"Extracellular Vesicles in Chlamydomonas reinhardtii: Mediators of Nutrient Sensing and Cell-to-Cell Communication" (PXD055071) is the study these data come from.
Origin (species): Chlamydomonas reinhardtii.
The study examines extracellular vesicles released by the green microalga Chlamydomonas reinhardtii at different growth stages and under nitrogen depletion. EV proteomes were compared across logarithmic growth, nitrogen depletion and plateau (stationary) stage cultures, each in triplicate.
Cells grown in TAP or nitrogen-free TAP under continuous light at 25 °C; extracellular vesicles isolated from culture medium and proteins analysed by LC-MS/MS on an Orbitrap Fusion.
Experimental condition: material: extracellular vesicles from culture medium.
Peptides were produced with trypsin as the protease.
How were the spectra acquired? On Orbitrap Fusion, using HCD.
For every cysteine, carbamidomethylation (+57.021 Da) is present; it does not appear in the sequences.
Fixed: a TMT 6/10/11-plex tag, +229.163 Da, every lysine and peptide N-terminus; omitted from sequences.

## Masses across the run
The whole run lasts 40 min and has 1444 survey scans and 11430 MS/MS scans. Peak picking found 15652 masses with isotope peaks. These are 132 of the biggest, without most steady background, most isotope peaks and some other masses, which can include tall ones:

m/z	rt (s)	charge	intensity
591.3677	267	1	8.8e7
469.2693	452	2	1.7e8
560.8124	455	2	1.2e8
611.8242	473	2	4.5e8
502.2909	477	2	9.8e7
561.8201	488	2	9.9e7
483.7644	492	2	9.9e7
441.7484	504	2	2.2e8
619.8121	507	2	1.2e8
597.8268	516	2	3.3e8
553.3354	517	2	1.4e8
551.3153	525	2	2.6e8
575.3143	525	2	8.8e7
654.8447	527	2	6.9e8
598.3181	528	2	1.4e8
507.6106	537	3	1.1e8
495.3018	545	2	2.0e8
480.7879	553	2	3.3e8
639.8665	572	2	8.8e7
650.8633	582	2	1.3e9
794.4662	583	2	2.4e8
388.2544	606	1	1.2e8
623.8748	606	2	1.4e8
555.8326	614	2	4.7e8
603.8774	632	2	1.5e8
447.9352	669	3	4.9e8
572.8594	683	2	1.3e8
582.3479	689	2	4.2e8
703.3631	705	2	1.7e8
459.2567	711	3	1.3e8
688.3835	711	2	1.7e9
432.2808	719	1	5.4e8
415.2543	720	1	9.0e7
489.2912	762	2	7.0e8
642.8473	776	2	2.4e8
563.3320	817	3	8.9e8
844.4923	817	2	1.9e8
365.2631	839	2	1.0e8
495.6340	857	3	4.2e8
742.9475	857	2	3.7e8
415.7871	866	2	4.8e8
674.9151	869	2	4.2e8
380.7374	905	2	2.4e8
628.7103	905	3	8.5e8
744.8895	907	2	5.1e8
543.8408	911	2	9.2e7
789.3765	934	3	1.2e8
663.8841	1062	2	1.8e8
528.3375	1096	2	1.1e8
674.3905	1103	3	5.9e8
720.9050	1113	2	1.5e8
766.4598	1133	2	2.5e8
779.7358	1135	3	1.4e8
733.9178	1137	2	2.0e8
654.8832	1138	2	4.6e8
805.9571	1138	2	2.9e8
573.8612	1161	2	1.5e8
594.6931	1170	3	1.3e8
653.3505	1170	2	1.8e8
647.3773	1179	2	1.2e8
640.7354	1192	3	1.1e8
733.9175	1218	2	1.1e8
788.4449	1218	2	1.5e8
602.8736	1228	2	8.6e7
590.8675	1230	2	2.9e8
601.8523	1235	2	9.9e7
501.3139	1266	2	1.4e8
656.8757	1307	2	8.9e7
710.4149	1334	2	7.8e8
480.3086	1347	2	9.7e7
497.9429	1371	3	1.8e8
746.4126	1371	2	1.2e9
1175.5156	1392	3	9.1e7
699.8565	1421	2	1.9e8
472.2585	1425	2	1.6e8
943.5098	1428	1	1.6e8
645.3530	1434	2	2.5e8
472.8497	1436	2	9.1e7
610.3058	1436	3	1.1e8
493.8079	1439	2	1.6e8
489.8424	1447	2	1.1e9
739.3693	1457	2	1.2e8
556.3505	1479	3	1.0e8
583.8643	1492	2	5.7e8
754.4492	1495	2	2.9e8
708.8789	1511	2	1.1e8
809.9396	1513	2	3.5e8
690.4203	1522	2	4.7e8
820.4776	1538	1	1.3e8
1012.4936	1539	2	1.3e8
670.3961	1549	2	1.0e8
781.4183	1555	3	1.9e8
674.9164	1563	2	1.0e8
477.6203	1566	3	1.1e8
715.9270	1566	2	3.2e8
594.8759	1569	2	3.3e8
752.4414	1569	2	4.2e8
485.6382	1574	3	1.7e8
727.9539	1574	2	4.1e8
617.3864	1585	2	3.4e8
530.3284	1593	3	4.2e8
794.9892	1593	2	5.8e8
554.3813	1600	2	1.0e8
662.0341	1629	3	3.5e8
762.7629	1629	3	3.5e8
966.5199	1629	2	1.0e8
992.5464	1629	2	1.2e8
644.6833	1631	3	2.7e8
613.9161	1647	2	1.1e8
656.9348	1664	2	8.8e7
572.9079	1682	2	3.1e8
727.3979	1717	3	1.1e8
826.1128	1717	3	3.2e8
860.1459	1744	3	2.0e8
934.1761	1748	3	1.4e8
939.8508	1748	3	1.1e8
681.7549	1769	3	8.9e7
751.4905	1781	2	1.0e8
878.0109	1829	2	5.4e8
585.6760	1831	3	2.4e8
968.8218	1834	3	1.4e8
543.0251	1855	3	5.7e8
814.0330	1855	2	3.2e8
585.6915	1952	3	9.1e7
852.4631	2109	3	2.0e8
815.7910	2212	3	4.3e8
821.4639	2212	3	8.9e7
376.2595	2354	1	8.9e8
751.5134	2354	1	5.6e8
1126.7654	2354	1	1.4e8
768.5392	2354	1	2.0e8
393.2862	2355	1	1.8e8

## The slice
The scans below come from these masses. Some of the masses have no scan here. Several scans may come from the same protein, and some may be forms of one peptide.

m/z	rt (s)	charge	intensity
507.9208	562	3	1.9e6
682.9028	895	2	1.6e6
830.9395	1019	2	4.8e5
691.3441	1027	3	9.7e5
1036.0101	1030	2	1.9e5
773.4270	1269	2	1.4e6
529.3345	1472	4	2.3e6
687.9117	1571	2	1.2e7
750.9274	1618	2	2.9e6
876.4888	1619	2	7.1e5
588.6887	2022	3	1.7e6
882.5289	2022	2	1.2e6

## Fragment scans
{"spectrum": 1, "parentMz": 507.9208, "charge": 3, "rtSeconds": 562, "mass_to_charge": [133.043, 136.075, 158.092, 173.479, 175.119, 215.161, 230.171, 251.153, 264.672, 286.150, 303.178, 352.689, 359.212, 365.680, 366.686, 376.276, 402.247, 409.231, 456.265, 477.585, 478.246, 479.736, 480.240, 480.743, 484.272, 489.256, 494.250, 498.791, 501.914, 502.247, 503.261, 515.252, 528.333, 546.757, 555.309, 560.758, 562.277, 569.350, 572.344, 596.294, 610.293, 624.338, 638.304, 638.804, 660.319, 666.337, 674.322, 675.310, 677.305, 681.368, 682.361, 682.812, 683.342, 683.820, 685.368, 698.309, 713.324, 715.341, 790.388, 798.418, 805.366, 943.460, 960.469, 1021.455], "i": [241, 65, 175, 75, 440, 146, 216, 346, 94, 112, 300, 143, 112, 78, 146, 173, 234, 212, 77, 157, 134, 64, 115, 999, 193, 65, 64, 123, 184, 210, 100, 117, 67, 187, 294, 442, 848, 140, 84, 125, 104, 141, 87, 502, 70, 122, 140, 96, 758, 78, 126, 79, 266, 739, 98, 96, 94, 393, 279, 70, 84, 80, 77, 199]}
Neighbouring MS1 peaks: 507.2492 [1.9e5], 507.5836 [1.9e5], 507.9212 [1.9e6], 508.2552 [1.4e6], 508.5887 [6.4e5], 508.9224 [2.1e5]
First choice: RDACLDCVGAR
How sure: confident
Next best: nothing close
Source protein: Chitin-binding type-4 domain-containing protein (CHLRE_06g273100v5, A0A2K3DNH4)
Assignments: 133.04 = Imm-C(cam), 158.09 = y1-NH3+, 175.12 = y1+, 230.17 = cleaved tag, 251.15 = b2++, 286.15 = y3-NH3+, 303.18 = y3+, 366.69 = b4++, 402.25 = y4+, 480.74 = b6++, 484.27 = b2-NH3+, 501.91 = precursor-H2O+++, 502.25 = precursor-NH3+++, 555.31 = b3-NH3+, 560.76 = b7++, 562.28 = y5+, 610.29 = b8++, 638.80 = b9++, 674.32 = b10++, 677.31 = y6+, 715.34 = b4-NH3+, 790.39 = y7+, 943.46 = b6-NH3+, 1021.46 = y9+

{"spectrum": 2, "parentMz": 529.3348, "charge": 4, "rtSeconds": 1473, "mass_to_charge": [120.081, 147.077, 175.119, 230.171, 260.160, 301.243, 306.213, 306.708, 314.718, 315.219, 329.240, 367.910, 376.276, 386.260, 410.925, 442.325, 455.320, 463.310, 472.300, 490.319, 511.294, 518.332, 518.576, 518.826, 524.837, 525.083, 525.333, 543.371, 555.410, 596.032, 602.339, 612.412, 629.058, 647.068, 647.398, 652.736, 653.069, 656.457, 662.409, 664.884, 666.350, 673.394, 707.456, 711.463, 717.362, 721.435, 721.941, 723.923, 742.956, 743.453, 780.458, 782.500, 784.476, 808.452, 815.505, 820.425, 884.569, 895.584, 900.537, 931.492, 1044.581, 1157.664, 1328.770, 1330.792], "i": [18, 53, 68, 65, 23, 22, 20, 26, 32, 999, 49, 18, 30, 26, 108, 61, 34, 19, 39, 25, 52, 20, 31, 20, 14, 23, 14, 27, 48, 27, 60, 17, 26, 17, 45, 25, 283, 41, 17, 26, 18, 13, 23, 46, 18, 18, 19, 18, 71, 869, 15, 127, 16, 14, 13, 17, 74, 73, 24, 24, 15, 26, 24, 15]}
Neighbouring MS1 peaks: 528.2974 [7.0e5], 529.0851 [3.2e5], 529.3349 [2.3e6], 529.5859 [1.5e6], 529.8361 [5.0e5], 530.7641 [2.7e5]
First choice: VLLTLDEKDPKR
How sure: confident
Next best: nothing close
Source protein: Uncharacterized protein (CHLRE_08g359750v5, A8JGF8)
Assignments: 175.12 = y1+, 230.17 = cleaved tag, 301.24 = a1+, 306.71 = y3-NH3++, 315.22 = y3++, 329.24 = b1+, 367.91 = y5+++, 410.93 = y6+++, 442.33 = b2+, 455.32 = internal PK, 524.84 = precursor-H2O++++, 525.08 = precursor-NH3++++, 525.33 = precursor-NH3++++ isotope, 555.41 = b3+, 596.03 = y11+++, 602.34 = internal DEK, 612.41 = y3-NH3+, 656.46 = b4+, 664.88 = y7-NH3++, 673.39 = y7++, 717.36 = internal DEKD, 743.45 = b9++, 780.46 = y9++, 884.57 = b6+, 1328.77 = y7-NH3+

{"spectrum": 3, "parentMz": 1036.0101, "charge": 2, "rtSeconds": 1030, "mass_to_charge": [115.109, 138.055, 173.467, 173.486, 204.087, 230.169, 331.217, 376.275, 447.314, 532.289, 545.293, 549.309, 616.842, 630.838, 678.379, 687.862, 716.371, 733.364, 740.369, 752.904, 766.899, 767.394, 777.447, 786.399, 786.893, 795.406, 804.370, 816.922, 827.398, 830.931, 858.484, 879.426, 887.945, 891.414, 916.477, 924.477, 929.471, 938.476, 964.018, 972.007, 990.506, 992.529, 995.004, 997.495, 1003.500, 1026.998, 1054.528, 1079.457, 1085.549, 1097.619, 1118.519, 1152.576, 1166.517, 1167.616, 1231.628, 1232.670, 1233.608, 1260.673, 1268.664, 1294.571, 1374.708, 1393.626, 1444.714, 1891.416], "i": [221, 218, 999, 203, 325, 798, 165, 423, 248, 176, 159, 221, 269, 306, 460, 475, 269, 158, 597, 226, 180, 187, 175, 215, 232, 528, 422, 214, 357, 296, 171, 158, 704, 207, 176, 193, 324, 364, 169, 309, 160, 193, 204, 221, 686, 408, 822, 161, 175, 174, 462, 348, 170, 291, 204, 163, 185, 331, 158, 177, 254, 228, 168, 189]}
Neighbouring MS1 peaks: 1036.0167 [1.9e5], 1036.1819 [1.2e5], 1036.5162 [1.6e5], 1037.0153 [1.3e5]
First choice: SAGSSGGWCSQVCAAK
How sure: confident
Next best: nothing close
Source protein: Chitin-binding type-4 domain-containing protein (CHLRE_06g273100v5, A0A2K3DNH4)
Assignments: 230.17 = cleaved tag, 376.28 = y1+, 447.31 = y2+, 532.29 = b4+, 678.38 = y4+, 733.36 = b7+, 777.45 = y5+, 992.53 = y7+, 1027.00 = precursor-H2O++, 1079.46 = b9+, 1152.58 = y8+, 1166.52 = b10+, 1294.57 = b11+, 1393.63 = b12+

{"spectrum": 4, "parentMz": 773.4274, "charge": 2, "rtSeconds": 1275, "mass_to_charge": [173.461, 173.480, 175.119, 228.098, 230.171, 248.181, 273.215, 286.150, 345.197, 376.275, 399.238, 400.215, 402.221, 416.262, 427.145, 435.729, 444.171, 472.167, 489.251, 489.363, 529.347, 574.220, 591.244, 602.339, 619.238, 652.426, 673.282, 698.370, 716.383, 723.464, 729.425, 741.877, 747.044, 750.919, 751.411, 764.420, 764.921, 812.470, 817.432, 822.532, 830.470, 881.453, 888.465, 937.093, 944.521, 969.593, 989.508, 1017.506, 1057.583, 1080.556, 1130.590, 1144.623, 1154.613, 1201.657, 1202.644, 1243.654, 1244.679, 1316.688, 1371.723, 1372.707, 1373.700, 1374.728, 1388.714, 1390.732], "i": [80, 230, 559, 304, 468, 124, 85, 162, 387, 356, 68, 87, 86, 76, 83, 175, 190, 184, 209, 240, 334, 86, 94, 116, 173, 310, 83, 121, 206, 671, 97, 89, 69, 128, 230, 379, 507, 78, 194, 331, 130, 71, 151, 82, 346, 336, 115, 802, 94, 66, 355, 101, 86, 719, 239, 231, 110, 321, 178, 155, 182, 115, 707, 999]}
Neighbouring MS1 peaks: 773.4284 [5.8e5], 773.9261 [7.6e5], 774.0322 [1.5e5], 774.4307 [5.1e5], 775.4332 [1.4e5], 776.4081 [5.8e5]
First choice: DGSINTAELLQR
How sure: confident
Next best: nothing close
Source protein: Guanylate cyclase domain-containing protein (CHLRE_01g030500v5, A0A2K3E6N8)
Assignments: 175.12 = y1+, 230.17 = cleaved tag, 286.15 = y2-NH3+, 345.20 = b1+, 399.24 = y3-NH3+, 402.22 = b2+, 416.26 = y3+, 489.25 = b3+, 529.35 = y4+, 602.34 = b4+, 698.37 = b5-H2O+, 716.38 = b5+, 729.43 = y6+, 764.42 = precursor-H2O++, 764.92 = precursor-NH3++, 812.47 = y7-H2O+, 817.43 = b6+, 830.47 = y7+, 888.47 = b7+, 944.52 = y8+, 989.51 = a8+, 1017.51 = b8+, 1057.58 = y9+, 1130.59 = b9+, 1144.62 = y10+, 1201.66 = y11+, 1243.65 = b10+, 1371.72 = b11+

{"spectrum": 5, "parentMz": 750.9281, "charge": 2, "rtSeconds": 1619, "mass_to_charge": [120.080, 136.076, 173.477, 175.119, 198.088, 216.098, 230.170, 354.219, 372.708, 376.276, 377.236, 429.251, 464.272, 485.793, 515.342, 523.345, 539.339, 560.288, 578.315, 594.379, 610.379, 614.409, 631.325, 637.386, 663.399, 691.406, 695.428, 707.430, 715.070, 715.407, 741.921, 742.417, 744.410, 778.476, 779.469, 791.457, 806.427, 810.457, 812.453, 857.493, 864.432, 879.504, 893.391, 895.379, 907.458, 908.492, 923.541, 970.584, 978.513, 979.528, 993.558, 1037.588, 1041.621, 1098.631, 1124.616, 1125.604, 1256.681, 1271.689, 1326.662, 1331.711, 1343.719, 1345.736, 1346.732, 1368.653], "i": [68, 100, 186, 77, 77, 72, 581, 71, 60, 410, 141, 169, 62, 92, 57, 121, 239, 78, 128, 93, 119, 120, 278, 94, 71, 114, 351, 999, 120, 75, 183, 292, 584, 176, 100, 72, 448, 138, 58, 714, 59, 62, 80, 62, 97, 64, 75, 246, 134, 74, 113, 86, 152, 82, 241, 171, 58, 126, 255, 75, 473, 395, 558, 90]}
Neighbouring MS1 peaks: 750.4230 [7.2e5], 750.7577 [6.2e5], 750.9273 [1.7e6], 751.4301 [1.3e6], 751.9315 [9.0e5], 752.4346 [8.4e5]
First choice: FSNLDTAFK
How sure: confident
Next best: nothing close
Source protein: DUF1421 domain-containing protein (CHLRE_13g590650v5, A0A2K3D123)
Assignments: 120.08 = Imm-F, 230.17 = cleaved tag, 376.28 = y1+, 377.24 = b1+, 464.27 = b2+, 523.35 = y2+, 578.32 = b3+, 594.38 = y3+, 663.40 = a4+, 691.41 = b4+, 695.43 = y4+, 741.92 = precursor-H2O++, 742.42 = precursor-NH3++, 806.43 = b5+, 810.46 = y5+, 923.54 = y6+, 978.51 = b7+, 1037.59 = y7+, 1124.62 = y8+

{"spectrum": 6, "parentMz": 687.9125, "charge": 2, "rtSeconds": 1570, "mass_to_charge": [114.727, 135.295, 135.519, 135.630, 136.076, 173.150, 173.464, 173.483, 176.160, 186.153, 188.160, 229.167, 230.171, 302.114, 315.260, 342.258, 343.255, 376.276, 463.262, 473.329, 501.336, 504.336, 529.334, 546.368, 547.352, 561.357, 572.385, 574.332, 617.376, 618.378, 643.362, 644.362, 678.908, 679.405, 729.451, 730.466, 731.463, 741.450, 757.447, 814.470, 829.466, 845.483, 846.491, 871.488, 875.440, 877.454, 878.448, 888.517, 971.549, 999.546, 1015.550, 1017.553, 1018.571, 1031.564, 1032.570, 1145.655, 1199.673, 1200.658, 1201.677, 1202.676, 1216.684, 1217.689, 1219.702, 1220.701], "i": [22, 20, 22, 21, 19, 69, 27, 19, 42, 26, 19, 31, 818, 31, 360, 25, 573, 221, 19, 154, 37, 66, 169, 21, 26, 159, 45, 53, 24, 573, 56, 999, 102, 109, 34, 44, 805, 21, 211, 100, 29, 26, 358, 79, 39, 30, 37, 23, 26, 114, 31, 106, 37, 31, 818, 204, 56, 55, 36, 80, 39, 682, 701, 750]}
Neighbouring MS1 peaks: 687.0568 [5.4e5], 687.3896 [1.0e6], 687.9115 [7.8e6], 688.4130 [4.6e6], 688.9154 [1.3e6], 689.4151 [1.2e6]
First choice: IWDIGGQK
How sure: confident
Next best: nothing close
Source protein: ADP-ribosylation factor-like protein 3 (ARL3, A8ISN6)
Assignments: 230.17 = cleaved tag, 302.11 = internal WD, 315.26 = a1+, 343.26 = b1+, 376.28 = y1+, 501.34 = a2+, 504.34 = y2+, 529.33 = b2+, 561.36 = y3+, 618.38 = y4+, 644.36 = b3+, 678.91 = precursor-H2O++, 679.41 = precursor-NH3++, 729.45 = a4+, 731.46 = y5+, 757.45 = b4+, 814.47 = b5+, 829.47 = y6-NH3+, 846.49 = y6+, 871.49 = b6+, 971.55 = a7+, 999.55 = b7+, 1015.55 = y7-NH3+, 1032.57 = y7+

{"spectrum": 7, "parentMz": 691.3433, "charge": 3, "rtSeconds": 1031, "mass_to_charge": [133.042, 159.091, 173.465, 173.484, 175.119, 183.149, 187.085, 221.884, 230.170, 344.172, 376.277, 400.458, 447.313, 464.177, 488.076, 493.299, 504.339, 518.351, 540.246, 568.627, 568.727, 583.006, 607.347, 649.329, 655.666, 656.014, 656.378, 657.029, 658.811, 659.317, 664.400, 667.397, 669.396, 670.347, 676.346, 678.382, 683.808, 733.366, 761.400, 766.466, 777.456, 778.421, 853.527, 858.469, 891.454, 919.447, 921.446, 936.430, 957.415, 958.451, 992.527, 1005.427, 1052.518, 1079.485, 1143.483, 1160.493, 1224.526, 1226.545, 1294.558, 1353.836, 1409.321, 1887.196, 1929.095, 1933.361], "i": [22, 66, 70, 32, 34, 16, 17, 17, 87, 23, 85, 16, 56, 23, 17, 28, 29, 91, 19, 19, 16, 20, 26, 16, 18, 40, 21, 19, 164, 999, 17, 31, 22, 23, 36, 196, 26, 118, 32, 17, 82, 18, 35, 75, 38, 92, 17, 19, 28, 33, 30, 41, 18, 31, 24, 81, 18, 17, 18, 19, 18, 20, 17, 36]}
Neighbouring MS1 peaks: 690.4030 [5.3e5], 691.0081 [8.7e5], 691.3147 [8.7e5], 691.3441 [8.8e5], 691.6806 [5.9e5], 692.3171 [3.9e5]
First choice: SAGSSGGWCSQVCAAK picked at isotope +1
How sure: confident
Next best: nothing close
Source protein: Chitin-binding type-4 domain-containing protein (CHLRE_06g273100v5, A0A2K3DNH4)
Assignments: 133.04 = Imm-C(cam), 159.09 = Imm-W, 230.17 = cleaved tag, 376.28 = y1+, 447.31 = y2+, 518.35 = y3+, 676.35 = b6+, 678.38 = y4+, 733.37 = b7+, 777.46 = y5+, 891.45 = a8+, 919.45 = b8+, 1079.49 = b9+, 1294.56 = b11+

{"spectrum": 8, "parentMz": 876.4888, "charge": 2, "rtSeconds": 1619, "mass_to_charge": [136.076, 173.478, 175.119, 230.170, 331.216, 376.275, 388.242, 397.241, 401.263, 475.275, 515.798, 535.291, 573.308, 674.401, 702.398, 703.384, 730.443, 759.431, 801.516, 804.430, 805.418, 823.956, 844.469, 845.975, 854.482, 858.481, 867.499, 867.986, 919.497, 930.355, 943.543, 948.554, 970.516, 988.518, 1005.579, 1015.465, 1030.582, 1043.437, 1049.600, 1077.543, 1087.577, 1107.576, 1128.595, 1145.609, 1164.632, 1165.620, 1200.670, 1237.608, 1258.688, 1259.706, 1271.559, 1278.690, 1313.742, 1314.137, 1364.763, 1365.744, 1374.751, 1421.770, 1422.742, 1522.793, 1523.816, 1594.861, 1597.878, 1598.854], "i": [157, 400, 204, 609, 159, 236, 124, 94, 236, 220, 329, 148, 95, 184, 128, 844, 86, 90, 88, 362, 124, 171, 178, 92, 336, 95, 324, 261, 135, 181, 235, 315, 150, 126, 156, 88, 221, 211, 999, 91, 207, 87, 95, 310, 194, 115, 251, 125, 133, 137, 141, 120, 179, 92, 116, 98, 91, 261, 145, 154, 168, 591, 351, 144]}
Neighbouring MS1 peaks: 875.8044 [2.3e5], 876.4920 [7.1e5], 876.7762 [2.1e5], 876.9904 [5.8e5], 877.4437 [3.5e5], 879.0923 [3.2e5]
First choice: TGSIDTPSVLLYTR
How sure: confident
Next best: nothing close
Source protein: Queuine tRNA-ribosyltransferase accessory subunit 2 (CHLRE_10g451000v5, A0A2K3DB64)
Assignments: 136.08 = Imm-Y, 175.12 = y1+, 230.17 = cleaved tag, 331.22 = b1+, 388.24 = b2+, 475.28 = b3+, 535.29 = y4-NH3+, 703.38 = b5+, 804.43 = b6+, 867.50 = precursor-H2O++, 867.99 = precursor-NH3++, 948.55 = y8+, 970.52 = b8-H2O+, 988.52 = b8+, 1049.60 = y9+, 1087.58 = b9+, 1164.63 = y10+, 1200.67 = b10+, 1259.71 = y11-H2O+, 1313.74 = b11+, 1364.76 = y12+, 1421.77 = y13+

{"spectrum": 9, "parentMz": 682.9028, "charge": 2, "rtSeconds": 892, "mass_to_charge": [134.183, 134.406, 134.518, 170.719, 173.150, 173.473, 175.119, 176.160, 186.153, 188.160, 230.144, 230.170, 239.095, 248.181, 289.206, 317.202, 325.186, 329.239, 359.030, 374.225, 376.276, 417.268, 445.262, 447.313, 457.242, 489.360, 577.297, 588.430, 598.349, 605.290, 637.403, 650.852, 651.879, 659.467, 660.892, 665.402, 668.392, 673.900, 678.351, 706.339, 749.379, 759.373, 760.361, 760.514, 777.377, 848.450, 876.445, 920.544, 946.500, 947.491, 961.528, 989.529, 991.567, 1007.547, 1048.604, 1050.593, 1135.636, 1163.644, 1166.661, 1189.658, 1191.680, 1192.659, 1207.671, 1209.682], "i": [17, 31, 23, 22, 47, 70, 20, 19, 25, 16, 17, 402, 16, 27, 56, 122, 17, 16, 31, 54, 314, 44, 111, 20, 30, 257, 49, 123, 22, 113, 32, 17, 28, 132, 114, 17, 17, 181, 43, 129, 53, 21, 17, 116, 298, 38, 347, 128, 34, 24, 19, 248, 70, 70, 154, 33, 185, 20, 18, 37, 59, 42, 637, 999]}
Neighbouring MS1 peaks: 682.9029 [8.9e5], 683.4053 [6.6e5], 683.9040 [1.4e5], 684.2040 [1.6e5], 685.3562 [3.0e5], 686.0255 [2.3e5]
First choice: SGACTAVLK
How sure: confident
Next best: nothing close
Source protein: Uncharacterized protein (CHLRE_08g382620v5, A0A2K3DI66)
Assignments: 230.17 = cleaved tag, 289.21 = a1+, 317.20 = b1+, 374.23 = b2+, 376.28 = y1+, 417.27 = a3+, 445.26 = b3+, 489.36 = y2+, 577.30 = a4+, 588.43 = y3+, 605.29 = b4+, 659.47 = y4+, 673.90 = precursor-H2O++, 706.34 = b5+, 749.38 = a6+, 759.37 = b6-H2O+, 760.51 = y5+, 777.38 = b6+, 848.45 = a7+, 876.45 = b7+, 920.54 = y6+, 989.53 = b8+, 1048.60 = y8+

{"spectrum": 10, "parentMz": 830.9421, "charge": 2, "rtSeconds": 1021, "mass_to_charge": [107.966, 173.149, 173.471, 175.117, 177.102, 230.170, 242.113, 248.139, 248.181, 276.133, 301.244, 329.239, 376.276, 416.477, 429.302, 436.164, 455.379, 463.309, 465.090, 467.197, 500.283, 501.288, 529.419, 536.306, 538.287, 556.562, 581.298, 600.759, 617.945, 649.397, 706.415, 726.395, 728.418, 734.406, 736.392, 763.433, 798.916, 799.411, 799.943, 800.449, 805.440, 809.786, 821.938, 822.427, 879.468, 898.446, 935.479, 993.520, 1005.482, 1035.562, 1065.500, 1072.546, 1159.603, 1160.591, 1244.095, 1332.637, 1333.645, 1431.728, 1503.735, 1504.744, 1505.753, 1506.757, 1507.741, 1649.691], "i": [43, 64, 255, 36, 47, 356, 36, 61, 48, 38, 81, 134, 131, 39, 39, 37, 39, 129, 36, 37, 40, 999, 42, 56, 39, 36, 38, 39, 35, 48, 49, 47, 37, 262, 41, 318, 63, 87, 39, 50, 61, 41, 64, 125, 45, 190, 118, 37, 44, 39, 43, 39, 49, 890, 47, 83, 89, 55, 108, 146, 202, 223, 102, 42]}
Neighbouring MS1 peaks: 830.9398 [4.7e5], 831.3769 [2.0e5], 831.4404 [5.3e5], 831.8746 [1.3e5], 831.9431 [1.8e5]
First choice: VGDPQGDGGWSK
How sure: probable
Next best: nothing close
Source protein: Purple acid phosphatase (CHLRE_11g468500v5, A0A2K3D861)
Assignments: 230.17 = cleaved tag, 301.24 = a1+, 329.24 = b1+, 376.28 = y1+, 463.31 = y2+, 501.29 = b3+, 706.42 = y4+, 726.40 = b5+, 763.43 = y5+, 821.94 = precursor-H2O++, 822.43 = precursor-NH3++, 898.45 = b7+, 935.48 = y7+, 1160.59 = y9+, 1332.64 = y11+, 1333.65 = y11+ isotope

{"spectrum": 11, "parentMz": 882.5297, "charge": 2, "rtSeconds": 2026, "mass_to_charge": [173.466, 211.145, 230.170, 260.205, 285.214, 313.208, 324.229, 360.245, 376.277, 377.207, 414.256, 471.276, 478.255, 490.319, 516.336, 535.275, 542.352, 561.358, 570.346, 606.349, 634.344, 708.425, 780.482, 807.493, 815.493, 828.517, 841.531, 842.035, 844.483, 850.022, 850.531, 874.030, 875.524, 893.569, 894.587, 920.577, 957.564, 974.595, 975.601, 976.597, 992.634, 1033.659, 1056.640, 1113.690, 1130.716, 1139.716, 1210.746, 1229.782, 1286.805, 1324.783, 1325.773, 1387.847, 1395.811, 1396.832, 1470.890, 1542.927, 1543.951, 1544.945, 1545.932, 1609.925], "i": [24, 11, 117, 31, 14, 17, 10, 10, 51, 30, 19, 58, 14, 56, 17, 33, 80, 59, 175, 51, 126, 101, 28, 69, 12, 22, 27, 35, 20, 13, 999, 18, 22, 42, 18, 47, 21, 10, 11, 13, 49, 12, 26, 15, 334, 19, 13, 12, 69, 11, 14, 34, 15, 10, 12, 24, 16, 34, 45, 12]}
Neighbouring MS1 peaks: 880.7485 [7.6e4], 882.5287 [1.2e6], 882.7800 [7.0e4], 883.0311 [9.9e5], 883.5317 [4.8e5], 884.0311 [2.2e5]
First choice: M[Oxidation]TGVPLLVFANK
How sure: confident
Next best: nothing close
Source protein: ADP-ribosylation factor-like protein 3 (ARL3, A8ISN6)
Assignments: 230.17 = cleaved tag, 324.23 = internal PLL, 376.28 = y1+, 377.21 = b1+, 414.26 = b2-CH4SO+, 471.28 = b3-CH4SO+, 478.26 = b2+, 490.32 = y2+, 535.28 = b3+, 561.36 = y3+, 570.35 = b4-CH4SO+, 606.35 = a4+, 634.34 = b4+, 708.43 = y4+, 780.48 = b6-CH4SO+, 807.49 = y5+, 844.48 = b6+, 850.53 = precursor-CH4SO++, 893.57 = b7-CH4SO+, 920.58 = y6+, 957.56 = b7+, 992.63 = b8-CH4SO+, 1033.66 = y7+, 1056.64 = b8+, 1113.69 = y8-NH3+, 1130.72 = y8+, 1210.75 = b10-CH4SO+, 1229.78 = y9+, 1286.81 = y10+, 1324.78 = b11-CH4SO+, 1387.85 = y11+

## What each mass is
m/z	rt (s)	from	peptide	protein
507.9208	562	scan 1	RDACLDCVGAR	Chitin-binding type-4 domain-containing protein (A0A2K3DNH4)
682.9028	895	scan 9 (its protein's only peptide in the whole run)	SGACTAVLK	Uncharacterized protein (A0A2K3DI66) (rests on one peptide)
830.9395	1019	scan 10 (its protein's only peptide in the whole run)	VGDPQGDGGWSK	Purple acid phosphatase (A0A2K3D861) (rests on one peptide)
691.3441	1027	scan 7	SAGSSGGWCSQVCAAK picked at isotope +1	Chitin-binding type-4 domain-containing protein (A0A2K3DNH4)
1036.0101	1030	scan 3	SAGSSGGWCSQVCAAK	Chitin-binding type-4 domain-containing protein (A0A2K3DNH4)
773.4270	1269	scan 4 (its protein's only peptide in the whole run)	DGSINTAELLQR	Guanylate cyclase domain-containing protein (A0A2K3E6N8) (rests on one peptide)
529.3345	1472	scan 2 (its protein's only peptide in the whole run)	VLLTLDEKDPKR	Uncharacterized protein (A8JGF8) (rests on one peptide)
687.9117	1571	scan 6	IWDIGGQK	ARL3
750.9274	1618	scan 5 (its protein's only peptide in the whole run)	FSNLDTAFK	DUF1421 domain-containing protein (A0A2K3D123) (rests on one peptide)
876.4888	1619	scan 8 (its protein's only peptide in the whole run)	TGSIDTPSVLLYTR	Queuine tRNA-ribosyltransferase accessory subunit 2 (A0A2K3DB64) (rests on one peptide)
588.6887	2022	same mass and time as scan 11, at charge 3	M[Oxidation]TGVPLLVFANK	ARL3
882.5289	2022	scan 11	M[Oxidation]TGVPLLVFANK	ARL3

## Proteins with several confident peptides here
- Scans 1, 3 and 7: 2 peptides of Chitin-binding type-4 domain-containing protein (CHLRE_06g273100v5, A0A2K3DNH4). These scans cover residues 378-393 and 430-440 of its 493 residues.
- Scans 6 and 11: 2 peptides of ADP-ribosylation factor-like protein 3 (ARL3, A8ISN6). These scans cover residues 64-71 and 115-126 of its 177 residues.